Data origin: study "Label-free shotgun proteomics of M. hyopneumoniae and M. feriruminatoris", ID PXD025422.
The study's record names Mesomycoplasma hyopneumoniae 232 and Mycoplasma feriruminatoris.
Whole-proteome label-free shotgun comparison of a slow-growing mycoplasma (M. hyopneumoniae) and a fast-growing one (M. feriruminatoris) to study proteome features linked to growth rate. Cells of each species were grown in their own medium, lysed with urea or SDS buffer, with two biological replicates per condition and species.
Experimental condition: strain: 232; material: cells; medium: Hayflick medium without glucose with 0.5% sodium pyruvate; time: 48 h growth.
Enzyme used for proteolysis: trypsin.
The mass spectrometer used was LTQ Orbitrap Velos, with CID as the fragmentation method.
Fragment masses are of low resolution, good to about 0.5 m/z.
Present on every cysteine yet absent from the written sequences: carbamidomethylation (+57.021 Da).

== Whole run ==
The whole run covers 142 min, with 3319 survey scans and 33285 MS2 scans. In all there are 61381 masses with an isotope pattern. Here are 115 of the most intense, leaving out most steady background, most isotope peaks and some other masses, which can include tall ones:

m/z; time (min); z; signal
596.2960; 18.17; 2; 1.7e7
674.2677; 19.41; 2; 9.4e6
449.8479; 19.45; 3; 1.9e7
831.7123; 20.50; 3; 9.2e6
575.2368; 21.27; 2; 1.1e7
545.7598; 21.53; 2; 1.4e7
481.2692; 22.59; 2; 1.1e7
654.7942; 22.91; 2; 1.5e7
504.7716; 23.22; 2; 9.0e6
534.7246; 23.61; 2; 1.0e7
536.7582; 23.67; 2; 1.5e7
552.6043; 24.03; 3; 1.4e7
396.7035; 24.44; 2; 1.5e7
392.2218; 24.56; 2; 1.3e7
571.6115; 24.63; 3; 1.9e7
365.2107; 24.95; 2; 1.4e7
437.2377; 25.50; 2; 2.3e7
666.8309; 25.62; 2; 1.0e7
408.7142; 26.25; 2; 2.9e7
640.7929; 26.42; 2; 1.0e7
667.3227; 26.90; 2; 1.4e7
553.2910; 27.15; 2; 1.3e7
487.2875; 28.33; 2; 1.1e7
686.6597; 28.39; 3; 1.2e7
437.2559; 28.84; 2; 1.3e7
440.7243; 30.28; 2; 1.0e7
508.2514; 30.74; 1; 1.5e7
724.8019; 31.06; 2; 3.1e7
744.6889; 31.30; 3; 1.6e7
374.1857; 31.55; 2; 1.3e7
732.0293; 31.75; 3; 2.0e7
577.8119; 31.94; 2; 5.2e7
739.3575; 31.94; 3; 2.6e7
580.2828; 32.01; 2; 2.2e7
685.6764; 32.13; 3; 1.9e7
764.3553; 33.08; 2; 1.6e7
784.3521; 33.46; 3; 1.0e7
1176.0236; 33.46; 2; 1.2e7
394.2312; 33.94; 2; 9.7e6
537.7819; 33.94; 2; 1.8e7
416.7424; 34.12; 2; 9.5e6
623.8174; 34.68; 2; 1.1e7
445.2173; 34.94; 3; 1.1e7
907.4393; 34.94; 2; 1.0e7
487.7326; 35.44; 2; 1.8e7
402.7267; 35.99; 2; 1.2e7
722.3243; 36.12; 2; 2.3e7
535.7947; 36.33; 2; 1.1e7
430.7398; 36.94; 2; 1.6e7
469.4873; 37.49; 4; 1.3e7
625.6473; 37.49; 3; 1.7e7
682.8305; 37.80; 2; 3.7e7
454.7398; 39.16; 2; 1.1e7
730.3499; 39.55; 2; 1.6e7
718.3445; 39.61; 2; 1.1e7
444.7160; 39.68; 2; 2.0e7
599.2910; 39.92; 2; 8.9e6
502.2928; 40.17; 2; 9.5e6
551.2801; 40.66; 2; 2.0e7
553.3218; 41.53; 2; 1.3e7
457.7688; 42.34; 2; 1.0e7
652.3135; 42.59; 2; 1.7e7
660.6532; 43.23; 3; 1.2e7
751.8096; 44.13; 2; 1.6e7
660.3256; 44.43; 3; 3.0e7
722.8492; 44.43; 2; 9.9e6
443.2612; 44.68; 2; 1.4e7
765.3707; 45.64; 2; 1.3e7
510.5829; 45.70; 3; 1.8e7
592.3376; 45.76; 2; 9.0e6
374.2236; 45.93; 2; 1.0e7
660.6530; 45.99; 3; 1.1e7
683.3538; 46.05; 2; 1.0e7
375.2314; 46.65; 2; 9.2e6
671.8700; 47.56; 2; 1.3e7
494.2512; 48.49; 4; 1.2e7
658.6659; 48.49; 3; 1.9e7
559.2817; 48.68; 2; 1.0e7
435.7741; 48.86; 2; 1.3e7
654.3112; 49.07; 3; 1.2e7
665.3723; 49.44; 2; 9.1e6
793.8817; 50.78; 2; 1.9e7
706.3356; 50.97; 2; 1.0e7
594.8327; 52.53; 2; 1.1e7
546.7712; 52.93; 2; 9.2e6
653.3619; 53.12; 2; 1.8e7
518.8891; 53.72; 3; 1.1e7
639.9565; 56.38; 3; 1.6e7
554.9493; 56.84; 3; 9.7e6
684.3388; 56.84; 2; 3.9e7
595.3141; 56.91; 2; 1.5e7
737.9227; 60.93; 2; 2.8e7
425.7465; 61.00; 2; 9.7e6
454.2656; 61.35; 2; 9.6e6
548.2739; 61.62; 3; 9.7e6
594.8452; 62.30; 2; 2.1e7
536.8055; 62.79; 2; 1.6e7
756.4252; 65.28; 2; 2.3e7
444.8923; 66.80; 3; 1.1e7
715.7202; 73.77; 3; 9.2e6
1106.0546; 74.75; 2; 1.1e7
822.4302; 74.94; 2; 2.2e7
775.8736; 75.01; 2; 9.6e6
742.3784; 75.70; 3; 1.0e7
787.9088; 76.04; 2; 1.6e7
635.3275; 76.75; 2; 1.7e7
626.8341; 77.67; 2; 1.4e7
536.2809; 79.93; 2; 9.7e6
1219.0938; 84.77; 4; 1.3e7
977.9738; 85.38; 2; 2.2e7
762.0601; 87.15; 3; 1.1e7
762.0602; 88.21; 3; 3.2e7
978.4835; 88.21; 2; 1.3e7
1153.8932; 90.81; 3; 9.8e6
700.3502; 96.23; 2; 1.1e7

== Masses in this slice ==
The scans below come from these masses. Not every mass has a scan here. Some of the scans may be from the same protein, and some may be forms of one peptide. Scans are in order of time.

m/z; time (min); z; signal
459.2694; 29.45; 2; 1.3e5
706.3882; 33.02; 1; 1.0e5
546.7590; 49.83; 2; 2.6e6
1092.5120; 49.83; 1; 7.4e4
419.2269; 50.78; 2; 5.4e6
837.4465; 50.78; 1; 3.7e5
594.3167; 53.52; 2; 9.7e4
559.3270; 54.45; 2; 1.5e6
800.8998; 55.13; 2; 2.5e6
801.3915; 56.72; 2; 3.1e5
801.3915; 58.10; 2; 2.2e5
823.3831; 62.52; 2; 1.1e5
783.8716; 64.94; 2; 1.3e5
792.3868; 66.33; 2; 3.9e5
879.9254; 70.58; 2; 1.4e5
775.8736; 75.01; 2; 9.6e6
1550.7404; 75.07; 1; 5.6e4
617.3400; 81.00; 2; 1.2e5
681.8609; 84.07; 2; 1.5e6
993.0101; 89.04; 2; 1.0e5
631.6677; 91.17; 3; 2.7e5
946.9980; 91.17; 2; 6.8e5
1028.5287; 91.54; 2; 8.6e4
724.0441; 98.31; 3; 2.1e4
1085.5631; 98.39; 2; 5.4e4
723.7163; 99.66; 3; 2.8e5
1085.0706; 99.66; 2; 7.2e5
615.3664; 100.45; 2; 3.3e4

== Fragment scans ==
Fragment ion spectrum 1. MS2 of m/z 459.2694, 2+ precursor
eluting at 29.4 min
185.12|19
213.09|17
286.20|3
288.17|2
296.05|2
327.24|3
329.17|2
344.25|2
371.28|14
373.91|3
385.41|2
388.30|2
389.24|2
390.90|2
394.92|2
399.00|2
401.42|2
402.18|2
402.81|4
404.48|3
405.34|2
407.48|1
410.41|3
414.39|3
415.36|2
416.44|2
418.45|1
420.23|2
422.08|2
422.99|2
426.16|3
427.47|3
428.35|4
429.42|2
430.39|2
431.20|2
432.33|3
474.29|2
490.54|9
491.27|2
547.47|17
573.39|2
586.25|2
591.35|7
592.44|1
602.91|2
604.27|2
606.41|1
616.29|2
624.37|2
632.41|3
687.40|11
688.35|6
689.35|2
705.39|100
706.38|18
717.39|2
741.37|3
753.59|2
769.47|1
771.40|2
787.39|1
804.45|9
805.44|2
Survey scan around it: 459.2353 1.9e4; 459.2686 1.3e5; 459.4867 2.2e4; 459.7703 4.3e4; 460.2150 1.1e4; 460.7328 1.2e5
Top hit: IVNTTIEK
Probability: 0.99
Protein: Uncharacterized protein (mhp493, Q600G2, Mesomycoplasma hyopneumoniae)
Interpreted peaks: 185.12 [a2]; 213.09 [b2]; 327.24 [b3]; 371.28 [y3-H2O]; 389.24 [y3]; 402.81 [y7 2+]; 428.35 [b4]; 591.35 [y5]; 592.44 [y5 isotope]; 687.40 [y6-H2O]; 705.39 [y6]; 706.38 [y6 isotope]; 804.45 [y7]; 805.44 [y7 isotope]

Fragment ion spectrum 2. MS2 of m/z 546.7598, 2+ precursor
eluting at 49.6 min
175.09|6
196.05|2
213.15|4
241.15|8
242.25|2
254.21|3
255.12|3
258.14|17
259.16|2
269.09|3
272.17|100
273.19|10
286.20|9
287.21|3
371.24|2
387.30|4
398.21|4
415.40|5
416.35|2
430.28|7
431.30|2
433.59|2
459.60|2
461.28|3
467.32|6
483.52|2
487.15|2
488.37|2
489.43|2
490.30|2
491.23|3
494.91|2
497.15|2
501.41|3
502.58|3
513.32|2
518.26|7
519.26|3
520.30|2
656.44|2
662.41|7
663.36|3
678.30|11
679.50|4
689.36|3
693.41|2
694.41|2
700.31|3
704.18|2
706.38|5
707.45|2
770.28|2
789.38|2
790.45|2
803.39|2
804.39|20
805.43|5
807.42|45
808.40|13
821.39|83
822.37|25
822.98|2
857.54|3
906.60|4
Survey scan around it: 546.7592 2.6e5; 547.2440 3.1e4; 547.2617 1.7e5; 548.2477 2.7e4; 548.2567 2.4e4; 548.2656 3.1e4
Top hit: WVEQYDPR
Probability: 0.99
Protein: Uncharacterized protein (mhp493, Q600G2, Mesomycoplasma hyopneumoniae)
Interpreted peaks: 175.09 [y1]; 254.21 [y2-H2O]; 255.12 [y2-NH3]; 258.14 [a2]; 272.17 [y2]; 286.20 [b2]; 415.40 [b3]; 678.30 [y5]; 689.36 [b5-NH3]; 706.38 [b5]; 707.45 [b5 isotope]; 789.38 [y6-H2O]; 803.39 [b6-H2O]; 804.39 [b6-NH3]; 805.43 [b6-NH3 isotope]; 807.42 [y6]; 808.40 [y6 isotope]; 821.39 [b6]; 822.37 [b6 isotope]; 906.60 [y7]

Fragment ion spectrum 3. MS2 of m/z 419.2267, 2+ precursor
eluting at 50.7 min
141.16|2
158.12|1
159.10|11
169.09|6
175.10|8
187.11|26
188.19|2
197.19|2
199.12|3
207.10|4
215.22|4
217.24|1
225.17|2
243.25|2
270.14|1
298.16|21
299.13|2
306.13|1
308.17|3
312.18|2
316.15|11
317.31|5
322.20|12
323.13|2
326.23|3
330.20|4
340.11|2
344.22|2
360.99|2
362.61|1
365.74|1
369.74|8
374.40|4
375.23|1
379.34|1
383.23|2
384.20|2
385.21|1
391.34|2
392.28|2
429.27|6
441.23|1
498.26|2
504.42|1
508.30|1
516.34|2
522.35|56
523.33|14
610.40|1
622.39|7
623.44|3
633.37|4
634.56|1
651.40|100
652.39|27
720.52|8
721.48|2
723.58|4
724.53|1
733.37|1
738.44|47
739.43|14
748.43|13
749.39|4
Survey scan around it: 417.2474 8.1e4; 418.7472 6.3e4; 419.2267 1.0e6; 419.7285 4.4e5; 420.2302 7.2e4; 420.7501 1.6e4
Top hit: VSELSFR
Probability: 0.99
Protein: Uncharacterized protein (mhp493, Q600G2, Mesomycoplasma hyopneumoniae)
Interpreted peaks: 159.10 [a2]; 169.09 [b2-H2O]; 175.10 [y1]; 187.11 [b2]; 298.16 [b3-H2O]; 316.15 [b3]; 322.20 [y2]; 326.23 [y5 2+]; 369.74 [y6 2+]; 392.28 [y3-NH3]; 429.27 [b4]; 498.26 [b5-H2O]; 522.35 [y4]; 523.33 [y4 isotope]; 633.37 [y5-H2O]; 634.56 [y5-H2O isotope]; 651.40 [y5]; 652.39 [y5 isotope]; 720.52 [y6-H2O]; 721.48 [y6-H2O isotope]; 738.44 [y6]; 739.43 [y6 isotope]

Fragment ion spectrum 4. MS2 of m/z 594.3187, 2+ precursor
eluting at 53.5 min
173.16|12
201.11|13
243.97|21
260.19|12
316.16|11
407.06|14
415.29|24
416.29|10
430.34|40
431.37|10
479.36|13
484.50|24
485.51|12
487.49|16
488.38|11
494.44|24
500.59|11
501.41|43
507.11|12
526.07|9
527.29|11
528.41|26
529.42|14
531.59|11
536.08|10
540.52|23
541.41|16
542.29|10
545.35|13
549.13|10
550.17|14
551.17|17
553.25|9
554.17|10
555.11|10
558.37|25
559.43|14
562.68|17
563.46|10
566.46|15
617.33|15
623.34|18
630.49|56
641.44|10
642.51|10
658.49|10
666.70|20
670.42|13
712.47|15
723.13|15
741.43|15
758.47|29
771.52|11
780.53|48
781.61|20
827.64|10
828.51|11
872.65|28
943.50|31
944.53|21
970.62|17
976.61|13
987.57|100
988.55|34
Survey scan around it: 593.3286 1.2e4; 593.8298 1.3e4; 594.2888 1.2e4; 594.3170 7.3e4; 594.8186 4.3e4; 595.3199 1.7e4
Top hit: SLDNQEAGLLK
Probability: 0.99
Protein: Uncharacterized protein (mhp493, Q600G2, Mesomycoplasma hyopneumoniae)
Interpreted peaks: 173.16 [a2]; 201.11 [b2]; 260.19 [y2]; 316.16 [b3]; 430.34 [b4 or y4]; 494.44 [y9 2+]; 501.41 [y5]; 558.37 [b5]; 630.49 [y6]; 741.43 [b7-NH3]; 758.47 [b7 or y7]; 872.65 [y8]; 970.62 [y9-NH3]; 987.57 [y9]; 988.55 [y9 isotope]

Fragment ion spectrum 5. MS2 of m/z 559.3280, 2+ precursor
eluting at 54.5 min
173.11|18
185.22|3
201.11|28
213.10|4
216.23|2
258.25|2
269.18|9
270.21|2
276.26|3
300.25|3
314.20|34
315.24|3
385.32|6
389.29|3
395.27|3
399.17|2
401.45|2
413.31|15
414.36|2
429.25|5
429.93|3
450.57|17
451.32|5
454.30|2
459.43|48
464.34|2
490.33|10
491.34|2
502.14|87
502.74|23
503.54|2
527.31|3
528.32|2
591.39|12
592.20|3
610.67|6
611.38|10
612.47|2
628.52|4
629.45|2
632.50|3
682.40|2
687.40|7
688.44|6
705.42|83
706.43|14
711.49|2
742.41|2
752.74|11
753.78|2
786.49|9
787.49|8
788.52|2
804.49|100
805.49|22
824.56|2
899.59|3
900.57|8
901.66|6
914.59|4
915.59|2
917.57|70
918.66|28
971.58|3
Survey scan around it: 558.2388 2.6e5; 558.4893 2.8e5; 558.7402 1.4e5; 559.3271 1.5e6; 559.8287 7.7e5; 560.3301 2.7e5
Against scan 1, the neutral mass is about 200.12 Da heavier. Recurring here: that scan's y3, y5, y6 and y7. Shifted by that mass: scan 1's b2 to 413.31 (b4 here), b3 to 527.31 (b5 here), b4 to 628.52 (b6 here).
Top hit: SLIVNTTIEK
Probability: 0.99
Protein: Uncharacterized protein (mhp493, Q600G2, Mesomycoplasma hyopneumoniae)
Interpreted peaks: 173.11 [a2]; 201.11 [b2]; 258.25 [y2-H2O]; 276.26 [y2]; 314.20 [b3]; 385.32 [a4]; 389.29 [y3]; 395.27 [b4-H2O]; 413.31 [b4]; 414.36 [b4 isotope]; 459.43 [y8 2+]; 490.33 [y4]; 491.34 [y4 isotope]; 527.31 [b5]; 591.39 [y5]; 592.20 [y5 isotope]; 611.38 [b6-NH3]; 612.47 [b6-NH3 isotope]; 628.52 [b6]; 629.45 [b6 isotope]; 687.40 [y6-H2O]; 705.42 [y6]; 706.43 [y6 isotope]; 711.49 [b7-H2O]; 786.49 [y7-H2O]; 804.49 [y7]; 805.49 [y7 isotope]; 824.56 [b8-H2O]; 899.59 [y8-H2O]; 900.57 [y8-NH3]; 901.66 [y8-NH3 isotope]; 917.57 [y8]; 918.66 [y8 isotope]; 971.58 [b9]

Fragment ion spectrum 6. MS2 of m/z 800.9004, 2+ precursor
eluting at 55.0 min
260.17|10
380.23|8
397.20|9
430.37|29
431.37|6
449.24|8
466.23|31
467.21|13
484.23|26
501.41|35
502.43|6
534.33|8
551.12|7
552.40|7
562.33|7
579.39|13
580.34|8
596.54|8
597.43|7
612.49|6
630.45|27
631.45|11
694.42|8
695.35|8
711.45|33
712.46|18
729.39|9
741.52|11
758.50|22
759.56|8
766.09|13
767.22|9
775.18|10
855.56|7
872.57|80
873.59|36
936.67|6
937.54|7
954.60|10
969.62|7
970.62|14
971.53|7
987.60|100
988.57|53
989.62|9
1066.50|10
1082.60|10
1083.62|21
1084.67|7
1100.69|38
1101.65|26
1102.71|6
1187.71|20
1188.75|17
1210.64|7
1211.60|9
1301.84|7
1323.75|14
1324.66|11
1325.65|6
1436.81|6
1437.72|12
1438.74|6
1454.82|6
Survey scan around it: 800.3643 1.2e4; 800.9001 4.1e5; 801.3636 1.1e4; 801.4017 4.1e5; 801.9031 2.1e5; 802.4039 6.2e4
Against scan 4, the neutral mass is about 413.16 Da heavier. Recurring here: that scan's y2, y5, y6, y8 and y9. Moved by the same mass: scan 4's b3 to 729.39 (b7 here), b5 to 971.53 (b9 here).
Top hit: QGNNSLDNQEAGLLK
Probability: 0.99
Protein: Uncharacterized protein (mhp493, Q600G2, Mesomycoplasma hyopneumoniae)
Interpreted peaks: 260.17 [y2]; 397.20 [b4-NH3]; 430.37 [y4]; 431.37 [y4 isotope]; 484.23 [b5-NH3]; 501.41 [y5]; 502.43 [y5 isotope]; 551.12 [y10 2+]; 612.49 [y6-H2O]; 630.45 [y6]; 631.45 [y6 isotope]; 711.45 [b7-H2O]; 712.46 [b7-H2O isotope]; 729.39 [b7]; 741.52 [y7-NH3]; 758.50 [y7]; 759.56 [y7 isotope]; 855.56 [y8-NH3]; 872.57 [y8]; 873.59 [y8 isotope]; 969.62 [y9-H2O]; 970.62 [y9-NH3]; 971.53 [b9]; 987.60 [y9]; 988.57 [y9 isotope]; 1082.60 [b10-H2O or y10-H2O]; 1083.62 [y10-NH3]; 1084.67 [y10-NH3 isotope]; 1100.69 [y10]; 1101.65 [y10 isotope]; 1187.71 [y11]; 1188.75 [y11 isotope]; 1210.64 [b12-H2O]; 1211.60 [b12-NH3]; 1301.84 [y12]; 1323.75 [b13-H2O]; 1436.81 [b14-H2O]; 1437.72 [b14-NH3]; 1438.74 [b14-NH3 isotope]

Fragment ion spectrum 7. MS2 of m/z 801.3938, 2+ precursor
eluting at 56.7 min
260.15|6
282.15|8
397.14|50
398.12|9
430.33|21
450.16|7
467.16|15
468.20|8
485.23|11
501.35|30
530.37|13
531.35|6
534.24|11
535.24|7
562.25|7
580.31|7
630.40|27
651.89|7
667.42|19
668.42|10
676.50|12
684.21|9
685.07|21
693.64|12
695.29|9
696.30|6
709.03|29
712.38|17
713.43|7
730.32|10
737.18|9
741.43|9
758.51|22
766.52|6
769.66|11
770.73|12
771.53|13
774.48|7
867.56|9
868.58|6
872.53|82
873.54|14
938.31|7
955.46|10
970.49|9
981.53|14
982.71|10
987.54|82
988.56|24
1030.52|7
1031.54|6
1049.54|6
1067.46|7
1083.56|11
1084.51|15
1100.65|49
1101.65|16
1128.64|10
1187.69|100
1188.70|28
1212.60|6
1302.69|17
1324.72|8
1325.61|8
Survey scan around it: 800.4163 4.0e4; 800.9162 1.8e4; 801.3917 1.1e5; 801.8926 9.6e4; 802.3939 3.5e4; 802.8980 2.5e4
Against scan 6, the neutral mass is about 0.99 Da heavier. Shared peaks include scan 6's y4, y5, y6, y7, y8, y9, y10 and y11.
Top hit: QGNN[Deamidated]SLDNQEAGLLK
Probability: 0.90
Protein: Uncharacterized protein (mhp493, Q600G2, Mesomycoplasma hyopneumoniae)
Interpreted peaks: 260.15 [y2]; 282.15 [b3-H2O]; 397.14 [b4-H2O]; 430.33 [y4]; 485.23 [b5-NH3]; 501.35 [y5]; 630.40 [y6]; 651.89 [y12 2+]; 709.03 [y13 2+]; 712.38 [b7-H2O]; 730.32 [b7]; 741.43 [y7-NH3]; 758.51 [y7]; 872.53 [y8]; 873.54 [y8 isotope]; 955.46 [b9-NH3]; 970.49 [y9-NH3]; 987.54 [y9]; 988.56 [y9 isotope]; 1083.56 [y10-NH3 or b10-H2O]; 1084.51 [b10-NH3]; 1100.65 [y10]; 1101.65 [y10 isotope]; 1187.69 [y11]; 1188.70 [y11 isotope]; 1212.60 [b12-NH3]; 1302.69 [y12]; 1324.72 [b13-H2O]

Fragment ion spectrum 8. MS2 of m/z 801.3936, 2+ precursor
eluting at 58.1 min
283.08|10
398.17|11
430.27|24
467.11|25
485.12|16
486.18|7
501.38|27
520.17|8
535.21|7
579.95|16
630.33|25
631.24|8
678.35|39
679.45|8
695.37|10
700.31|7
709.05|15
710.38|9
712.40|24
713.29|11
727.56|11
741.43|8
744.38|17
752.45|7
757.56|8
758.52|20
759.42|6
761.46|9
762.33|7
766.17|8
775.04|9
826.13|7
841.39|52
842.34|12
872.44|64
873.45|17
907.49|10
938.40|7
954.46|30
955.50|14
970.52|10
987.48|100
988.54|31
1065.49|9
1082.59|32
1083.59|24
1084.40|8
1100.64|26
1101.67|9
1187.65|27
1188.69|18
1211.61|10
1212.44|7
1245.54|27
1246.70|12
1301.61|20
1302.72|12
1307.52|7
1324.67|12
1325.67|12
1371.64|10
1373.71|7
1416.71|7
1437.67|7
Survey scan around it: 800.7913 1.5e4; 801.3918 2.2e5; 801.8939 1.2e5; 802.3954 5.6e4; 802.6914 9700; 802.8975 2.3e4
Same precursor as scan 7. The peaks in common include scan 7's y5, y6, y7, y8, y9, y10, y11 and y13 2+.
Top hit: QGNN[Deamidated]SLDNQEAGLLK
Probability: 0.65
Alternative assignments: QGN[Deamidated]NSLDNQEAGLLK (0.30)
The site of the modification is ambiguous.
Protein: Uncharacterized protein (mhp493, Q600G2, Mesomycoplasma hyopneumoniae)
Interpreted peaks under the best match: 283.08 [b3-NH3]; 398.17 [b4-NH3]; 430.27 [y4]; 485.12 [b5-NH3]; 486.18 [b5-NH3 isotope]; 501.38 [y5]; 630.33 [y6]; 631.24 [y6 isotope]; 709.05 [y13 2+]; 741.43 [y7-NH3]; 758.52 [y7]; 759.42 [y7 isotope]; 872.44 [y8]; 873.45 [y8 isotope]; 954.46 [b9-H2O]; 955.50 [b9-H2O isotope]; 970.52 [y9-NH3]; 987.48 [y9]; 988.54 [y9 isotope]; 1082.59 [y10-H2O]; 1100.64 [y10]; 1101.67 [y10 isotope]; 1187.65 [y11]; 1188.69 [y11 isotope]; 1416.71 [y13]; 1437.67 [b14-H2O]

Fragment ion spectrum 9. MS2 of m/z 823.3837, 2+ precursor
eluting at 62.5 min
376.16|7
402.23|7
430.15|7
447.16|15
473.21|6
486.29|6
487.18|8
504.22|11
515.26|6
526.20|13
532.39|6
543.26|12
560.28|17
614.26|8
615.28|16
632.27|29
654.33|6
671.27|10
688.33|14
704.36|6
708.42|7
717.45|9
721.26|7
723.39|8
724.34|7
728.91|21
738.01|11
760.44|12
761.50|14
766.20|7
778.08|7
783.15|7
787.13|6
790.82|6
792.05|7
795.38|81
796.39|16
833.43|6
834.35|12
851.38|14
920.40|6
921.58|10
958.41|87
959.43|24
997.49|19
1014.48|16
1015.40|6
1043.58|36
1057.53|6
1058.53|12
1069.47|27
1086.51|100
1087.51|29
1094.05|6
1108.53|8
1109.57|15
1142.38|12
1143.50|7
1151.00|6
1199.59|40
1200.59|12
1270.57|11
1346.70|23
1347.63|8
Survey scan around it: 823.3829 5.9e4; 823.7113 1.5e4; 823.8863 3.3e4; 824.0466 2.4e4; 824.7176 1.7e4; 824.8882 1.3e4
Top hit: GNQFIQYYQQNDK
Probability: 0.99
Protein: Uncharacterized protein (mhp493, Q600G2, Mesomycoplasma hyopneumoniae)
Interpreted peaks: 376.16 [y3]; 430.15 [b4-NH3]; 447.16 [b4]; 486.29 [y4-H2O]; 487.18 [y4-NH3]; 504.22 [y4]; 532.39 [a5]; 543.26 [b5-NH3]; 560.28 [b5]; 614.26 [y5-H2O]; 615.28 [y5-NH3]; 632.27 [y5]; 671.27 [b6-NH3]; 688.33 [b6]; 738.01 [y11 2+]; 795.38 [y6]; 796.39 [y6 isotope]; 833.43 [b7-H2O]; 834.35 [b7-NH3]; 851.38 [b7]; 958.41 [y7]; 959.43 [y7 isotope]; 997.49 [b8-NH3]; 1014.48 [b8]; 1015.40 [b8 isotope]; 1069.47 [y8-NH3]; 1086.51 [y8]; 1087.51 [y8 isotope]; 1142.38 [b9]; 1143.50 [b9 isotope]; 1199.59 [y9]; 1200.59 [y9 isotope]; 1270.57 [b10]; 1346.70 [y10]; 1347.63 [y10 isotope]

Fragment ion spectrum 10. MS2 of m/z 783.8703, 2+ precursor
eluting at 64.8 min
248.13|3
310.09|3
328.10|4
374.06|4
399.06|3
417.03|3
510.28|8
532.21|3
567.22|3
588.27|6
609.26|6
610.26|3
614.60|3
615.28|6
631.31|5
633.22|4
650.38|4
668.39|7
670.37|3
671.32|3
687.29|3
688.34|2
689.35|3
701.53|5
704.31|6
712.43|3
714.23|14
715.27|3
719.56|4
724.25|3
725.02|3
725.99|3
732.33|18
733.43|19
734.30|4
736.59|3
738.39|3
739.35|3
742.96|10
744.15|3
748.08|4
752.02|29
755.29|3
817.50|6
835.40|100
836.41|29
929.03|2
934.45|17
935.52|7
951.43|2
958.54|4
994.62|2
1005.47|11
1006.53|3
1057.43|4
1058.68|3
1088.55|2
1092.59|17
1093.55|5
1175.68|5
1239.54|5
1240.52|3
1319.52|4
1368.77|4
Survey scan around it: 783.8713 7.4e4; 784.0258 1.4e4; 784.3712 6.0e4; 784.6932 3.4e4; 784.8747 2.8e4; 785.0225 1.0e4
Top hit: TPEM[Oxidation]SAVPEVFDTK
Probability: 0.99
Protein: Uncharacterized protein (mhp493, Q600G2, Mesomycoplasma hyopneumoniae)
Interpreted peaks: 248.13 [y2]; 310.09 [b3-H2O]; 328.10 [b3]; 510.28 [y4]; 609.26 [y5]; 610.26 [y5 isotope]; 615.28 [b6-H2O]; 633.22 [b6]; 704.31 [a7]; 714.23 [b7-H2O]; 715.27 [b7-H2O isotope]; 732.33 [b7]; 733.43 [y13 2+]; 738.39 [y6]; 835.40 [y7]; 836.41 [y7 isotope]; 934.45 [y8]; 935.52 [y8 isotope]; 1005.47 [y9]; 1006.53 [y9 isotope]; 1057.43 [b10]; 1092.59 [y10]; 1093.55 [y10 isotope]; 1239.54 [y11]; 1240.52 [y11 isotope]; 1319.52 [b12]

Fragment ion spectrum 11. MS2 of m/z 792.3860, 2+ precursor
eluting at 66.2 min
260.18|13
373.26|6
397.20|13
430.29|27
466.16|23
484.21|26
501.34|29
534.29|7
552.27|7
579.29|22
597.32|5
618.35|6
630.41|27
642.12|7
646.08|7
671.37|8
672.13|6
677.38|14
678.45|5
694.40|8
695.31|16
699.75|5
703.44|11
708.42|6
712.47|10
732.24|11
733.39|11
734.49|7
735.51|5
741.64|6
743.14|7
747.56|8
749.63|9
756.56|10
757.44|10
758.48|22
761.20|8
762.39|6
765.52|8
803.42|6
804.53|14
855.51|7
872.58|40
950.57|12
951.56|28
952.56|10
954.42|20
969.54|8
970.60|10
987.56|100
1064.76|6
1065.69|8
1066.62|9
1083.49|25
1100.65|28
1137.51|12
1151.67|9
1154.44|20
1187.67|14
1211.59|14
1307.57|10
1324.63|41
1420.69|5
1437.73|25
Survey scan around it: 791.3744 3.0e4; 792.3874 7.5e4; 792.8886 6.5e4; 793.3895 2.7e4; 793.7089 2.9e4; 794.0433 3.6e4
Compared with scan 6, the neutral mass is about 17.03 Da lighter. The peaks in common include that scan's y4, y5, y6, y7, y8, y9, y10 and y11. Moved by the same mass: that scan's b7 to 712.47, b9 to 954.42.
Top hit: [Gln->pyro-Glu]-QGNNSLDNQEAGLLK
Probability: 0.99
Protein: Uncharacterized protein (mhp493, Q600G2, Mesomycoplasma hyopneumoniae)
Interpreted peaks: 260.18 [y2]; 373.26 [y3]; 397.20 [b4]; 430.29 [y4]; 466.16 [b5-H2O]; 484.21 [b5]; 501.34 [y5]; 579.29 [b6-H2O]; 597.32 [b6]; 630.41 [y6]; 694.40 [b7-H2O]; 695.31 [b7-NH3]; 708.42 [y13 2+]; 712.47 [b7]; 758.48 [y7]; 855.51 [y8-NH3]; 872.58 [y8]; 954.42 [b9]; 969.54 [y9-H2O]; 970.60 [y9-NH3]; 987.56 [y9]; 1083.49 [b10]; 1100.65 [y10]; 1137.51 [b11-NH3]; 1154.44 [b11]; 1187.67 [y11]; 1211.59 [b12]; 1307.57 [b13-NH3]; 1324.63 [b13]; 1420.69 [b14-NH3]; 1437.73 [b14]

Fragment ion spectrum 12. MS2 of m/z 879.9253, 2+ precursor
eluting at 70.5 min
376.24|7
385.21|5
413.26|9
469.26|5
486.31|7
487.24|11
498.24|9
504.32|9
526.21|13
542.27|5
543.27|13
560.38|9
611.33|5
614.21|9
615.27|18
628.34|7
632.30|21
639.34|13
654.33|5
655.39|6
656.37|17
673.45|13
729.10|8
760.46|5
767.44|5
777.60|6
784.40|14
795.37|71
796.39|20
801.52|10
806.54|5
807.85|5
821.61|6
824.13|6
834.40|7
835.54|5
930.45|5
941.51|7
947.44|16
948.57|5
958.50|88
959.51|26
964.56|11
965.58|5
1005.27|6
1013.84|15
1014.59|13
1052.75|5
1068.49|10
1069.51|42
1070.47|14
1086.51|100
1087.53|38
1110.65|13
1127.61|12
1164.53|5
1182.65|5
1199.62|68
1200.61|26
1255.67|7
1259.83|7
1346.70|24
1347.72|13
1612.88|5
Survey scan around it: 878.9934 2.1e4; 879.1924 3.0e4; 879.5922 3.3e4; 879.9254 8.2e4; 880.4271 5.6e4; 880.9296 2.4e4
Against scan 9, this peptide measures about 113.08 Da heavier. Shared peaks include that scan's y3, y4, y5, y6, y7, y8, y9 and y10. Shifted by that mass: that scan's b4 to 560.38 (b5 here), b5 to 673.45 (b6 here), b6 to 801.52 (b7 here), b7 to 964.56 (b8 here), b8 to 1127.61 (b9 here).
Top hit: LGNQFIQYYQQNDK
Probability: 0.99
Protein: Uncharacterized protein (mhp493, Q600G2, Mesomycoplasma hyopneumoniae)
Interpreted peaks: 376.24 [y3]; 385.21 [a4]; 413.26 [b4]; 486.31 [y4-H2O]; 487.24 [y4-NH3]; 504.32 [y4]; 542.27 [b5-H2O]; 543.27 [b5-NH3]; 560.38 [b5]; 615.27 [y5-NH3]; 632.30 [y5]; 655.39 [b6-H2O]; 656.37 [b6-NH3]; 673.45 [b6]; 729.10 [y11-H2O 2+]; 784.40 [b7-NH3]; 795.37 [y6]; 796.39 [y6 isotope]; 801.52 [b7]; 941.51 [y7-NH3]; 947.44 [b8-NH3]; 948.57 [b8-NH3 isotope]; 958.50 [y7]; 959.51 [y7 isotope]; 964.56 [b8]; 965.58 [b8 isotope]; 1068.49 [y8-H2O]; 1069.51 [y8-NH3]; 1070.47 [y8-NH3 isotope]; 1086.51 [y8]; 1087.53 [y8 isotope]; 1110.65 [b9-NH3]; 1127.61 [b9]; 1182.65 [y9-NH3]; 1199.62 [y9]; 1200.61 [y9 isotope]; 1255.67 [b10]; 1346.70 [y10]; 1347.72 [y10 isotope]; 1612.88 [b13]

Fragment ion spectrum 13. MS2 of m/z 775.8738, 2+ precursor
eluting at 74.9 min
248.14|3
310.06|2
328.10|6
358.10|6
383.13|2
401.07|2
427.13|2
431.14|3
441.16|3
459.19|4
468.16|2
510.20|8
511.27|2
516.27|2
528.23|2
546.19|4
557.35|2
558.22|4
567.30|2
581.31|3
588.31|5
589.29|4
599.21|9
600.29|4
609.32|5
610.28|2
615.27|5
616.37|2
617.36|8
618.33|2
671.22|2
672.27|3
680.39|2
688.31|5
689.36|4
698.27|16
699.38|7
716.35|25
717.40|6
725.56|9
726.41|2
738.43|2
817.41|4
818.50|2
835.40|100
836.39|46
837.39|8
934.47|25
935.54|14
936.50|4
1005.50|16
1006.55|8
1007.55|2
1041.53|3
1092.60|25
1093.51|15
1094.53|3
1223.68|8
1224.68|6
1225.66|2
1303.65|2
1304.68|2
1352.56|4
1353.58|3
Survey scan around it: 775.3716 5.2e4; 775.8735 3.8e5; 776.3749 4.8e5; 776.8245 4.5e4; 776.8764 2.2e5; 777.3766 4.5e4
Compared with scan 10, this peptide measures about 15.99 Da lighter. The peaks in common include that scan's y2, y4, y5, y6, y7, y8, y9 and y10. Moved by the same mass: scan 10's b6 to 617.36, b7 to 716.35, b10 to 1041.53, b12 to 1303.65, y11 to 1223.68.
Top hit: TPEMSAVPEVFDTK
Probability: 0.99
Protein: Uncharacterized protein (mhp493, Q600G2, Mesomycoplasma hyopneumoniae)
Interpreted peaks: 248.14 [y2]; 310.06 [b3-H2O]; 328.10 [b3]; 431.14 [a4]; 441.16 [b4-H2O]; 459.19 [b4]; 510.20 [y4]; 511.27 [y4 isotope]; 528.23 [b5-H2O]; 546.19 [b5]; 599.21 [b6-H2O]; 600.29 [b6-H2O isotope]; 609.32 [y5]; 610.28 [y5 isotope]; 617.36 [b6]; 618.33 [b6 isotope]; 688.31 [a7]; 698.27 [b7-H2O]; 699.38 [b7-H2O isotope]; 716.35 [b7]; 717.40 [b7 isotope]; 725.56 [y13 2+]; 738.43 [y6]; 817.41 [y7-H2O]; 818.50 [y7-H2O isotope]; 835.40 [y7]; 836.39 [y7 isotope]; 934.47 [y8]; 935.54 [y8 isotope]; 1005.50 [y9]; 1006.55 [y9 isotope]; 1041.53 [b10]; 1092.60 [y10]; 1093.51 [y10 isotope]; 1223.68 [y11]; 1224.68 [y11 isotope]; 1303.65 [b12]; 1304.68 [b12 isotope]; 1352.56 [y12]; 1353.58 [y12 isotope]

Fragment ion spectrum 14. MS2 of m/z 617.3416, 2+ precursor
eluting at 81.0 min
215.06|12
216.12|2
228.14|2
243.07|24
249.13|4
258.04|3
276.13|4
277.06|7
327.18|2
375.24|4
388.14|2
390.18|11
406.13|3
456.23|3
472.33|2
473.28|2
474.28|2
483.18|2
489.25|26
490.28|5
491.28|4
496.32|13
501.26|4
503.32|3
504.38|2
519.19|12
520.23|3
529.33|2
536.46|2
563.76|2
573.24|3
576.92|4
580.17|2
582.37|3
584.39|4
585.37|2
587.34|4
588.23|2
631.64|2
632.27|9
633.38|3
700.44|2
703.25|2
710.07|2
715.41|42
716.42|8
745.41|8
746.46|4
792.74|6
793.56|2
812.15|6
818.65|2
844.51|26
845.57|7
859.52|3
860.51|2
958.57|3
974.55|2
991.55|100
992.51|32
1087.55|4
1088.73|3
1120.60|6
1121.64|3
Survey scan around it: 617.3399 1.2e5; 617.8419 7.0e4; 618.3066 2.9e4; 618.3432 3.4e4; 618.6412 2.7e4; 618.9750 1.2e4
Top hit: IEFEIINVEK
Probability: 0.99
Protein: Uncharacterized protein (mhp493, Q600G2, Mesomycoplasma hyopneumoniae)
Interpreted peaks: 215.06 [a2]; 243.07 [b2]; 258.04 [y2-H2O]; 276.13 [y2]; 375.24 [y3]; 390.18 [b3]; 489.25 [y4]; 490.28 [y4 isotope]; 496.32 [y8 2+]; 501.26 [b4-H2O]; 519.19 [b4]; 520.23 [b4 isotope]; 584.39 [y5-H2O]; 632.27 [b5]; 633.38 [b5 isotope]; 715.41 [y6]; 716.42 [y6 isotope]; 745.41 [b6]; 746.46 [b6 isotope]; 844.51 [y7]; 845.57 [y7 isotope]; 859.52 [b7]; 860.51 [b7 isotope]; 958.57 [b8]; 991.55 [y8]; 992.51 [y8 isotope]; 1087.55 [b9]; 1088.73 [b9 isotope]; 1120.60 [y9]; 1121.64 [y9 isotope]

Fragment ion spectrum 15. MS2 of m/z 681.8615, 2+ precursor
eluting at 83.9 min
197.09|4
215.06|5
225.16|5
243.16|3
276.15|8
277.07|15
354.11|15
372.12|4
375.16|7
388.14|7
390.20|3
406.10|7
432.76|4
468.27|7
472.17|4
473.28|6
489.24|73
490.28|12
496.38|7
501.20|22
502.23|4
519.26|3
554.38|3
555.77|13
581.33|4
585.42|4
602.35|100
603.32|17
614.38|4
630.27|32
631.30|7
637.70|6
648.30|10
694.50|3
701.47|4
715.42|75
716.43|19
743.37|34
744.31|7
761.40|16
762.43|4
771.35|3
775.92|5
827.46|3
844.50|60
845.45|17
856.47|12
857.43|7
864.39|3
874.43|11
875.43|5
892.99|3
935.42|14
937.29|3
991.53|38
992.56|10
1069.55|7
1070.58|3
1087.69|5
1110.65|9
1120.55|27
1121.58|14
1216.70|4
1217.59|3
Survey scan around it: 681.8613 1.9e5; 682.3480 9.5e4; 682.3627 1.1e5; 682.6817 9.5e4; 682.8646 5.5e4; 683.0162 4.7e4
Against scan 14, the neutral mass is about 129.04 Da heavier. Recurring here: that scan's y2, y3, y4, y6, y7, y8, y8 2+ and y9. Shifted by that mass: scan 14's b2 to 372.12 (b3 here), b3 to 519.26 (b4 here), b4 to 648.30 (b5 here), b5 to 761.40 (b6 here), b6 to 874.43 (b7 here).
Top hit: EIEFEIINVEK
Probability: 0.99
Protein: Uncharacterized protein (mhp493, Q600G2, Mesomycoplasma hyopneumoniae)
Interpreted peaks: 215.06 [a2]; 225.16 [b2-H2O]; 243.16 [b2]; 276.15 [y2]; 354.11 [b3-H2O]; 372.12 [b3]; 375.16 [y3]; 472.17 [y4-NH3]; 489.24 [y4]; 490.28 [y4 isotope]; 496.38 [y8 2+]; 501.20 [b4-H2O]; 519.26 [b4]; 585.42 [y5-NH3]; 602.35 [y5]; 603.32 [y5 isotope]; 630.27 [b5-H2O]; 631.30 [b5-H2O isotope]; 648.30 [b5]; 715.42 [y6]; 716.43 [y6 isotope]; 743.37 [b6-H2O]; 744.31 [b6-H2O isotope]; 761.40 [b6]; 762.43 [b6 isotope]; 827.46 [y7-NH3]; 844.50 [y7]; 845.45 [y7 isotope]; 856.47 [b7-H2O]; 857.43 [b7-H2O isotope]; 874.43 [b7]; 875.43 [b7 isotope]; 991.53 [y8]; 992.56 [y8 isotope]; 1069.55 [b9-H2O]; 1087.69 [b9]; 1120.55 [y9]; 1121.58 [y9 isotope]

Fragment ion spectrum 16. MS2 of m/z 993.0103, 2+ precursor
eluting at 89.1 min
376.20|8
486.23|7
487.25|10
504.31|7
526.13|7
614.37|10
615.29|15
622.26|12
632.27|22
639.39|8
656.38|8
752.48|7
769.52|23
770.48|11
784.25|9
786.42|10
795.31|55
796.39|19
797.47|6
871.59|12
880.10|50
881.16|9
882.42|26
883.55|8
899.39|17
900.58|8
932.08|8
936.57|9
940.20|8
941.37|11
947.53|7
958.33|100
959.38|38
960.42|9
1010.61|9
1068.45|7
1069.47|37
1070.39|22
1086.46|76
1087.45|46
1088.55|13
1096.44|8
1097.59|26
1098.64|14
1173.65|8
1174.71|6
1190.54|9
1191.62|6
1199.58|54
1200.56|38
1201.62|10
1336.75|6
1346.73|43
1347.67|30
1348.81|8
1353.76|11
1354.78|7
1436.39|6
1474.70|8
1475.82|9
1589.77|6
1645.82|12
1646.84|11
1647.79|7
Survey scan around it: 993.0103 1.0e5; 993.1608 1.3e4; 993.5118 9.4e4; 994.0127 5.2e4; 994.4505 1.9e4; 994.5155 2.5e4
Against scan 12, the neutral mass is about 226.17 Da heavier. The peaks in common include scan 12's y3, y4, y5, y6, y7, y8, y9 and y10. Shifted by that mass: that scan's b4 to 639.39 (b6 here), b5 to 786.42 (b7 here), b6 to 899.39 (b8 here), b8 to 1190.54 (b10 here), b9 to 1353.76 (b11 here).
Top hit: ILLGNQFIQYYQQNDK
Probability: 0.99
Protein: Uncharacterized protein (mhp493, Q600G2, Mesomycoplasma hyopneumoniae)
Interpreted peaks: 376.20 [y3]; 486.23 [y4-H2O]; 487.25 [y4-NH3]; 504.31 [y4]; 614.37 [y5-H2O]; 615.29 [y5-NH3]; 622.26 [b6-NH3]; 632.27 [y5]; 639.39 [b6]; 769.52 [b7-NH3]; 770.48 [b7-NH3 isotope]; 786.42 [b7]; 795.31 [y6]; 796.39 [y6 isotope]; 880.10 [y14 2+]; 882.42 [b8-NH3]; 883.55 [b8-NH3 isotope]; 899.39 [b8]; 900.58 [b8 isotope]; 936.57 [y15 2+]; 940.20 [y7-H2O]; 941.37 [y7-NH3]; 958.33 [y7]; 959.38 [y7 isotope]; 1010.61 [b9-NH3]; 1068.45 [y8-H2O]; 1069.47 [y8-NH3]; 1070.39 [y8-NH3 isotope]; 1086.46 [y8]; 1087.45 [y8 isotope]; 1173.65 [b10-NH3]; 1174.71 [b10-NH3 isotope]; 1190.54 [b10]; 1191.62 [b10 isotope]; 1199.58 [y9]; 1200.56 [y9 isotope]; 1336.75 [b11-NH3]; 1346.73 [y10]; 1347.67 [y10 isotope]; 1353.76 [b11]; 1354.78 [b11 isotope]; 1474.70 [y11]; 1475.82 [y11 isotope]; 1645.82 [y13]; 1646.84 [y13 isotope]

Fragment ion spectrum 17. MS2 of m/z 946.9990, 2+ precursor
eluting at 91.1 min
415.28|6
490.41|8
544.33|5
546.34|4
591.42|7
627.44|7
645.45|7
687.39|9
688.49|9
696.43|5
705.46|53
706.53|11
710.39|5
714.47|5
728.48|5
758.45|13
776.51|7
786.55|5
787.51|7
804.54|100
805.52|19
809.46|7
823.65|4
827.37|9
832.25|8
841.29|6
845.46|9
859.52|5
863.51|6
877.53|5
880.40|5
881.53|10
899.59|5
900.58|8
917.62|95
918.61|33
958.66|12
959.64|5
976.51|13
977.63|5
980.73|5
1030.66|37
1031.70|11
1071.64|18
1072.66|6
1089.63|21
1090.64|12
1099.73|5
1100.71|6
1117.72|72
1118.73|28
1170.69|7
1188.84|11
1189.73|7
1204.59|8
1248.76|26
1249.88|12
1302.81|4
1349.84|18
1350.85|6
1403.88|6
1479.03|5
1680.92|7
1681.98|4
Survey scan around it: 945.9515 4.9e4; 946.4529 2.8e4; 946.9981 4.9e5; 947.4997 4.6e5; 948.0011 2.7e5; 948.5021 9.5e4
Compared with scan 5, this peptide measures about 775.34 Da heavier. Recurring here: scan 5's y4, y5, y6, y7 and y8. Shifted by that mass: scan 5's b2 to 976.51 (b9 here), b3 to 1089.63 (b10 here), b4 to 1188.84 (b11 here), b5 to 1302.81 (b12 here), b6 to 1403.88 (b13 here).
Top hit: VLSDETMSLIVNTTIEK
Probability: 0.99
Protein: Uncharacterized protein (mhp493, Q600G2, Mesomycoplasma hyopneumoniae)
Interpreted peaks: 415.28 [b4]; 490.41 [y4]; 544.33 [b5]; 591.42 [y5]; 627.44 [b6-H2O]; 645.45 [b6]; 687.39 [y6-H2O]; 705.46 [y6]; 706.53 [y6 isotope]; 758.45 [b7-H2O]; 776.51 [b7]; 786.55 [y7-H2O]; 787.51 [y7-NH3]; 804.54 [y7]; 805.52 [y7 isotope]; 845.46 [b8-H2O]; 863.51 [b8]; 899.59 [y8-H2O]; 900.58 [y8-NH3]; 917.62 [y8]; 918.61 [y8 isotope]; 958.66 [b9-H2O]; 959.64 [b9-H2O isotope]; 976.51 [b9]; 977.63 [b9 isotope]; 1030.66 [y9]; 1031.70 [y9 isotope]; 1071.64 [b10-H2O]; 1072.66 [b10-H2O isotope]; 1089.63 [b10]; 1090.64 [b10 isotope]; 1099.73 [y10-H2O]; 1100.71 [y10-NH3]; 1117.72 [y10]; 1118.73 [y10 isotope]; 1170.69 [b11-H2O]; 1188.84 [b11]; 1189.73 [b11 isotope]; 1248.76 [y11]; 1249.88 [y11 isotope]; 1302.81 [b12]; 1349.84 [y12]; 1350.85 [y12 isotope]; 1403.88 [b13]; 1680.92 [y15]; 1681.98 [y15 isotope]

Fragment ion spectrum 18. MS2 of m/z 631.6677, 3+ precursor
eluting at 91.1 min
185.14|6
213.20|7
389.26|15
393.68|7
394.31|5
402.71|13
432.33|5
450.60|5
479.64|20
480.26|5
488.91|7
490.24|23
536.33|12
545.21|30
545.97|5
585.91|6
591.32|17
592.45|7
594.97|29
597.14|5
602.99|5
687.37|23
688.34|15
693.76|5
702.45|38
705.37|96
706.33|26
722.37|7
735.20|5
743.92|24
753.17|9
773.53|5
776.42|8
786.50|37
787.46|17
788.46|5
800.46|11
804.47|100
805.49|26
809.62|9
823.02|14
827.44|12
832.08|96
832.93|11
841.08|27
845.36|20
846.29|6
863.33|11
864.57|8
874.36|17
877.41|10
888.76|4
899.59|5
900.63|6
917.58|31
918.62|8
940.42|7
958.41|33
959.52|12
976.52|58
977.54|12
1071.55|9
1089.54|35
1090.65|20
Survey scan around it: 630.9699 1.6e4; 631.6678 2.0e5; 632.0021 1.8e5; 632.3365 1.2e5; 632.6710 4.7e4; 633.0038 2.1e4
The same neutral mass as scan 17, at another charge and at about the same time. Shared peaks include that scan's b8, b9, b10, y4, y5, y6, y7 and y8.
Top hit: VLSDETMSLIVNTTIEK
Probability: 0.99
Protein: Uncharacterized protein (mhp493, Q600G2, Mesomycoplasma hyopneumoniae)
Interpreted peaks: 185.14 [a2]; 213.20 [b2]; 389.26 [y3]; 402.71 [y7 2+]; 432.33 [b8 2+]; 488.91 [b9 2+]; 490.24 [y4]; 536.33 [b10-H2O 2+]; 545.21 [b10 2+]; 585.91 [b11-H2O 2+]; 591.32 [y5]; 592.45 [y5 isotope]; 594.97 [b11 2+]; 687.37 [y6-H2O]; 702.45 [b13 2+]; 705.37 [y6]; 706.33 [y6 isotope]; 743.92 [b14-H2O 2+]; 753.17 [b14 2+]; 776.42 [b7]; 800.46 [b15-H2O 2+]; 804.47 [y7]; 805.49 [y7 isotope]; 809.62 [b15 2+]; 832.08 [y15-H2O 2+]; 841.08 [y15 2+]; 845.36 [b8-H2O]; 846.29 [b8-H2O isotope]; 863.33 [b8]; 874.36 [b16 2+]; 899.59 [y8-H2O]; 917.58 [y8]; 918.62 [y8 isotope]; 958.41 [b9-H2O]; 959.52 [b9-H2O isotope]; 976.52 [b9]; 977.54 [b9 isotope]; 1071.55 [b10-H2O]; 1089.54 [b10]; 1090.65 [b10 isotope]

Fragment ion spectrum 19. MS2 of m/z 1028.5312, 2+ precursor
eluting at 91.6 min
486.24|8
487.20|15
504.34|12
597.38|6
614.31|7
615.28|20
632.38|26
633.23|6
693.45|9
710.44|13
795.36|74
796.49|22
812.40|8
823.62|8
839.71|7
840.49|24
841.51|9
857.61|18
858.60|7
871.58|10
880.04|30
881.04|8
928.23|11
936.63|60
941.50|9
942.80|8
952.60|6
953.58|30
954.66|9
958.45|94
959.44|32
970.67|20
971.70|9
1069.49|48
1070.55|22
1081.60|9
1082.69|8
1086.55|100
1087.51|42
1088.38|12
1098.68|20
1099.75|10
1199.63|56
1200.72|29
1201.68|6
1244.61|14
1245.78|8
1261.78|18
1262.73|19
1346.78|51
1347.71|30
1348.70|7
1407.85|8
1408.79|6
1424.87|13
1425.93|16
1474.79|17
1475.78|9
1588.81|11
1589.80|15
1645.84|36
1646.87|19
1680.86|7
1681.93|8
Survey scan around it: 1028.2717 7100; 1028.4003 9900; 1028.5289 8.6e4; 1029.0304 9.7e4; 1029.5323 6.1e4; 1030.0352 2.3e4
Against scan 16, this peptide measures about 71.04 Da heavier. Recurring here: scan 16's y7, y8, y9, y10, y11, y13, y14 2+ and y15 2+. Shifted by that mass: scan 16's b6 to 710.44 (b7 here), b7 to 857.61 (b8 here), b8 to 970.67 (b9 here), b10 to 1261.78 (b11 here), b11 to 1424.87 (b12 here).
Top hit: AILLGNQFIQYYQQNDK
Probability: 0.99
Protein: Uncharacterized protein (mhp493, Q600G2, Mesomycoplasma hyopneumoniae)
Interpreted peaks: 486.24 [y4-H2O]; 487.20 [y4-NH3]; 504.34 [y4]; 614.31 [y5-H2O]; 615.28 [y5-NH3]; 632.38 [y5]; 633.23 [y5 isotope]; 693.45 [b7-NH3]; 710.44 [b7]; 795.36 [y6]; 796.49 [y6 isotope]; 823.62 [y13 2+]; 839.71 [b8-H2O]; 840.49 [b8-NH3]; 841.51 [b8-NH3 isotope]; 857.61 [b8]; 858.60 [b8 isotope]; 880.04 [y14 2+]; 936.63 [y15 2+]; 941.50 [y7-NH3]; 952.60 [b9-H2O]; 953.58 [b9-NH3]; 954.66 [b9-NH3 isotope]; 958.45 [y7]; 959.44 [y7 isotope]; 970.67 [b9]; 971.70 [b9 isotope]; 1069.49 [y8-NH3]; 1070.55 [y8-NH3 isotope]; 1081.60 [b10-NH3]; 1082.69 [b10-NH3 isotope]; 1086.55 [y8]; 1087.51 [y8 isotope]; 1098.68 [b10]; 1099.75 [b10 isotope]; 1199.63 [y9]; 1200.72 [y9 isotope]; 1261.78 [b11]; 1346.78 [y10]; 1347.71 [y10 isotope]; 1407.85 [b12-NH3]; 1408.79 [b12-NH3 isotope]; 1424.87 [b12]; 1474.79 [y11]; 1475.78 [y11 isotope]; 1588.81 [y12]; 1645.84 [y13]; 1646.87 [y13 isotope]; 1680.86 [b14]; 1681.93 [b14 isotope]

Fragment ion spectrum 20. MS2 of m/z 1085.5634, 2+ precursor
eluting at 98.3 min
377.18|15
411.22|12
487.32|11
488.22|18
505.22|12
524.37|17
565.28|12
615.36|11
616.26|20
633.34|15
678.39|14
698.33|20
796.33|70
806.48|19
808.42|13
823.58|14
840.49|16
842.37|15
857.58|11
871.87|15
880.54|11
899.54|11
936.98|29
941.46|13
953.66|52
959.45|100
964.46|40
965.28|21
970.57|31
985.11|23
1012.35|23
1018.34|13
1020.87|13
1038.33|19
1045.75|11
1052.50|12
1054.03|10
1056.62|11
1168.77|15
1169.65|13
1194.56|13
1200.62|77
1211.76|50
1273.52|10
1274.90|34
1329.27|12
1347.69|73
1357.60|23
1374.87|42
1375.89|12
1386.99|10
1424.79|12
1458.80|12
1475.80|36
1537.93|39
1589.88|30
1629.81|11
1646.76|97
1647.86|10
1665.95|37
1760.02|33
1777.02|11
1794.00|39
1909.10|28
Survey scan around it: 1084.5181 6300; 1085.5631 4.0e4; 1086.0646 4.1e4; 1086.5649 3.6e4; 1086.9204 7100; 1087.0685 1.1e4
Against scan 19, this peptide measures about 114.06 Da heavier. Shared peaks include scan 19's y15 2+. Moved by the same mass, divided by the ion's charge: scan 19's y8 to 1200.62 (y9 here), y13 to 1760.02 (y14 here), y13 2+ to 880.54 (y14 2+ here).
Top hit: LAILLGNQFIQYYQQN[Deamidated]DK
Probability: 0.90
Protein: Uncharacterized protein (mhp493, Q600G2, Mesomycoplasma hyopneumoniae)
Interpreted peaks: 377.18 [y3]; 411.22 [b4]; 487.32 [y4-H2O]; 488.22 [y4-NH3]; 505.22 [y4]; 524.37 [b5]; 615.36 [y5-H2O]; 616.26 [y5-NH3]; 633.34 [y5]; 678.39 [b7-NH3]; 796.33 [y6]; 806.48 [b8-NH3]; 823.58 [b8]; 880.54 [y14 2+]; 936.98 [y15 2+]; 941.46 [y7-H2O]; 959.45 [y7]; 970.57 [b9]; 1200.62 [y9]; 1211.76 [b11]; 1347.69 [y10]; 1374.87 [b12]; 1375.89 [b12 isotope]; 1458.80 [y11-NH3]; 1475.80 [y11]; 1537.93 [b13]; 1589.88 [y12]; 1629.81 [y13-NH3]; 1646.76 [y13]; 1647.86 [y13 isotope]; 1665.95 [b14]; 1760.02 [y14]; 1777.02 [b15-NH3]; 1794.00 [b15]; 1909.10 [b16]

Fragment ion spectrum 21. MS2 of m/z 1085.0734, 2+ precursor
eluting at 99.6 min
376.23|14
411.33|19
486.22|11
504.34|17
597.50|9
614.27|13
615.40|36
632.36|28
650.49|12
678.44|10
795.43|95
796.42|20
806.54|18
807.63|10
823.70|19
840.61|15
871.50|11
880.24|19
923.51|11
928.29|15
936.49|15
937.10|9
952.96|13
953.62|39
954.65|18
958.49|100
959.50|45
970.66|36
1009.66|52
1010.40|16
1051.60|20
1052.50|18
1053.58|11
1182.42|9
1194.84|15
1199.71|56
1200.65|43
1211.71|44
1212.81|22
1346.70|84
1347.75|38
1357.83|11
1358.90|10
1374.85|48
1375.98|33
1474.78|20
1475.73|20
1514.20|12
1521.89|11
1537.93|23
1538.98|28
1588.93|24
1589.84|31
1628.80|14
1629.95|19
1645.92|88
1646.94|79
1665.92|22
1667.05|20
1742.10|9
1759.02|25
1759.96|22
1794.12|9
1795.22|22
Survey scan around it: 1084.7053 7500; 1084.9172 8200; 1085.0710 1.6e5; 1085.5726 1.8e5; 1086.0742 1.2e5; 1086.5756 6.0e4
Against scan 20, the neutral mass is about 0.98 Da lighter. Recurring here: scan 20's b9, b11, b12, b13, b14, b15, y14 2+ and y15 2+.
Top hit: LAILLGNQFIQYYQQNDK
Probability: 0.99
Protein: Uncharacterized protein (mhp493, Q600G2, Mesomycoplasma hyopneumoniae)
Interpreted peaks: 376.23 [y3]; 411.33 [b4]; 486.22 [y4-H2O]; 504.34 [y4]; 614.27 [y5-H2O]; 632.36 [y5]; 678.44 [b7-NH3]; 795.43 [y6]; 796.42 [y6 isotope]; 806.54 [b8-NH3]; 807.63 [b8-NH3 isotope]; 823.70 [b8 or y13 2+]; 880.24 [y14 2+]; 936.49 [y15 2+]; 953.62 [b9-NH3]; 954.65 [b9-NH3 isotope]; 958.49 [y7]; 959.50 [y7 isotope]; 970.66 [b9]; 1194.84 [b11-NH3]; 1199.71 [y9]; 1200.65 [y9 isotope]; 1211.71 [b11]; 1212.81 [b11 isotope]; 1346.70 [y10]; 1347.75 [y10 isotope]; 1357.83 [b12-NH3]; 1358.90 [b12-NH3 isotope]; 1374.85 [b12]; 1375.98 [b12 isotope]; 1474.78 [y11]; 1475.73 [y11 isotope]; 1537.93 [b13]; 1588.93 [y12]; 1628.80 [y13-NH3]; 1645.92 [y13]; 1646.94 [y13 isotope]; 1665.92 [b14]; 1667.05 [b14 isotope]; 1759.02 [y14]; 1759.96 [y14 isotope]; 1794.12 [b15]

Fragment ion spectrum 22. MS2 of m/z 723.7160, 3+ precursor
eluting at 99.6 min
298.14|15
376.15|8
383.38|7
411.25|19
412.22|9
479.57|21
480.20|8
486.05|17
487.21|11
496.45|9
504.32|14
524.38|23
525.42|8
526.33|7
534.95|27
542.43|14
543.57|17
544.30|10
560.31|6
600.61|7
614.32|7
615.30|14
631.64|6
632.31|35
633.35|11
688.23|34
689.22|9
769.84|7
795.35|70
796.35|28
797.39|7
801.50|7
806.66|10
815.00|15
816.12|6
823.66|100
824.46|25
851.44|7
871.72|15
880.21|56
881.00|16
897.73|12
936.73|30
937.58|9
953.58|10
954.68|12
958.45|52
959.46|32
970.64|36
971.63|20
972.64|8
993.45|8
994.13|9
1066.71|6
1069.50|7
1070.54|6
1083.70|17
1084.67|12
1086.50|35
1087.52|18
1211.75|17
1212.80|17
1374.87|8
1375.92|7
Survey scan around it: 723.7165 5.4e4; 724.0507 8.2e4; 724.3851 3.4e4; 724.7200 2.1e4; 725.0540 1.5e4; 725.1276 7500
Same neutral mass as scan 21, in a different charge state and at about the same time. Shared peaks include scan 21's b12, y3, y4, y5, y6, y7, y14 2+ and y15 2+.
Top hit: LAILLGNQFIQYYQQNDK
Probability: 0.99
Protein: Uncharacterized protein (mhp493, Q600G2, Mesomycoplasma hyopneumoniae)
Interpreted peaks: 298.14 [b3]; 376.15 [y3]; 383.38 [a4]; 411.25 [b4]; 480.20 [y7 2+]; 486.05 [b9 2+]; 496.45 [a5]; 504.32 [y4]; 524.38 [b5]; 525.42 [b5 isotope]; 542.43 [b10 2+]; 600.61 [y9 2+]; 614.32 [y5-H2O]; 615.30 [y5-NH3]; 632.31 [y5]; 633.35 [y5 isotope]; 688.23 [b12 2+]; 795.35 [y6]; 796.35 [y6 isotope]; 823.66 [y13 2+ or b8]; 880.21 [y14 2+]; 897.73 [b15 2+]; 936.73 [y15 2+]; 953.58 [b9-NH3]; 954.68 [b16 2+]; 958.45 [y7]; 959.46 [y7 isotope]; 970.64 [b9]; 971.63 [b9 isotope]; 993.45 [y16 2+]; 1066.71 [b10-NH3]; 1069.50 [y8-NH3]; 1070.54 [y8-NH3 isotope]; 1083.70 [b10]; 1084.67 [b10 isotope]; 1086.50 [y8]; 1087.52 [y8 isotope]; 1211.75 [b11]; 1374.87 [b12]; 1375.92 [b12 isotope]

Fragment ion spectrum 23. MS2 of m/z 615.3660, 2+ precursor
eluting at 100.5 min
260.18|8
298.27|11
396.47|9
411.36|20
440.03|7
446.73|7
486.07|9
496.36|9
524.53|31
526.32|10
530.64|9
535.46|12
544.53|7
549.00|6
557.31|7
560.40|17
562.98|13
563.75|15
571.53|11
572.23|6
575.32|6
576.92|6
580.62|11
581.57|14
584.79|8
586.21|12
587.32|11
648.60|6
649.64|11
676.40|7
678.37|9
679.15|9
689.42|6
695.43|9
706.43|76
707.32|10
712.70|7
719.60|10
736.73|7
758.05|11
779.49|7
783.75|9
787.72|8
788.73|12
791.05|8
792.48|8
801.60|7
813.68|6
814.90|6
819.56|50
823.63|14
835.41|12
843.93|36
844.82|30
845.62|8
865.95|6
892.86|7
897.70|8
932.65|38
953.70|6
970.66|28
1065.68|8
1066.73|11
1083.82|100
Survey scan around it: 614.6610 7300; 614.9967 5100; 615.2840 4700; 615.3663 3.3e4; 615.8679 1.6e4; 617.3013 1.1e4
Relative to scan 22, this peptide measures about 939.41 Da lighter. Shared peaks include scan 22's b3, b4, b5, b9 and b10.
Top hit: LAILLGNQFIQ
Probability: 0.99
Protein: Uncharacterized protein (mhp493, Q600G2, Mesomycoplasma hyopneumoniae)
Interpreted peaks: 260.18 [y2]; 298.27 [b3]; 411.36 [b4]; 524.53 [b5]; 535.46 [y4]; 581.57 [b6]; 689.42 [y6-NH3]; 695.43 [b7]; 706.43 [y6]; 707.32 [y6 isotope]; 801.60 [y7-H2O]; 819.56 [y7]; 823.63 [b8]; 932.65 [y8]; 953.70 [b9-NH3]; 970.66 [b9]; 1065.68 [b10-H2O]; 1066.73 [b10-NH3]; 1083.82 [b10]

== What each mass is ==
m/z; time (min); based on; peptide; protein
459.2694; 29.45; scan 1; IVNTTIEK; mhp493
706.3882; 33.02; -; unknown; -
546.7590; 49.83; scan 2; WVEQYDPR; mhp493
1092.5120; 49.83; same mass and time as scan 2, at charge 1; WVEQYDPR; mhp493
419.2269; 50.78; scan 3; VSELSFR; mhp493
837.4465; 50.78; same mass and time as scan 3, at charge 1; VSELSFR; mhp493
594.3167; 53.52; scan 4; SLDNQEAGLLK; mhp493
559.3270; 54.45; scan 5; SLIVNTTIEK; mhp493
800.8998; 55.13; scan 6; QGNNSLDNQEAGLLK; mhp493
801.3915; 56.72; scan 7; QGNN[Deamidated]SLDNQEAGLLK; mhp493
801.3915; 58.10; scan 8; QGNN[Deamidated]SLDNQEAGLLK (site uncertain); mhp493
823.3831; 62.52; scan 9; GNQFIQYYQQNDK; mhp493
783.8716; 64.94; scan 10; TPEM[Oxidation]SAVPEVFDTK; mhp493
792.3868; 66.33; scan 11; [Gln->pyro-Glu]-QGNNSLDNQEAGLLK; mhp493
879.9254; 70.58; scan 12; LGNQFIQYYQQNDK; mhp493
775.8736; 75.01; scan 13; TPEMSAVPEVFDTK; mhp493
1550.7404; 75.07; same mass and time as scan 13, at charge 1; TPEMSAVPEVFDTK; mhp493
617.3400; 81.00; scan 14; IEFEIINVEK; mhp493
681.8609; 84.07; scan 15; EIEFEIINVEK; mhp493
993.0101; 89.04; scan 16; ILLGNQFIQYYQQNDK; mhp493
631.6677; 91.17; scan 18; VLSDETMSLIVNTTIEK; mhp493
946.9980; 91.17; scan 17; VLSDETMSLIVNTTIEK; mhp493
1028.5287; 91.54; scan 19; AILLGNQFIQYYQQNDK; mhp493
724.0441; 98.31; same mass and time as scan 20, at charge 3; LAILLGNQFIQYYQQN[Deamidated]DK; mhp493
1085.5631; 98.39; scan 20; LAILLGNQFIQYYQQN[Deamidated]DK; mhp493
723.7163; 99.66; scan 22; LAILLGNQFIQYYQQNDK; mhp493
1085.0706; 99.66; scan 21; LAILLGNQFIQYYQQNDK; mhp493
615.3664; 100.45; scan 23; LAILLGNQFIQ; mhp493

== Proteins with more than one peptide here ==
- Scans 1, 2, 3, 4, 5, 6, 7, 8, 9, 10, 11, 12, 13, 14, 15, 16, 17, 18, 19, 20, 21, 22 and 23: 16 peptides of Uncharacterized protein (mhp493, Q600G2, Mesomycoplasma hyopneumoniae). These scans cover residues 1090-1104, 1107-1142 and 1160-1198 of its 1879 residues.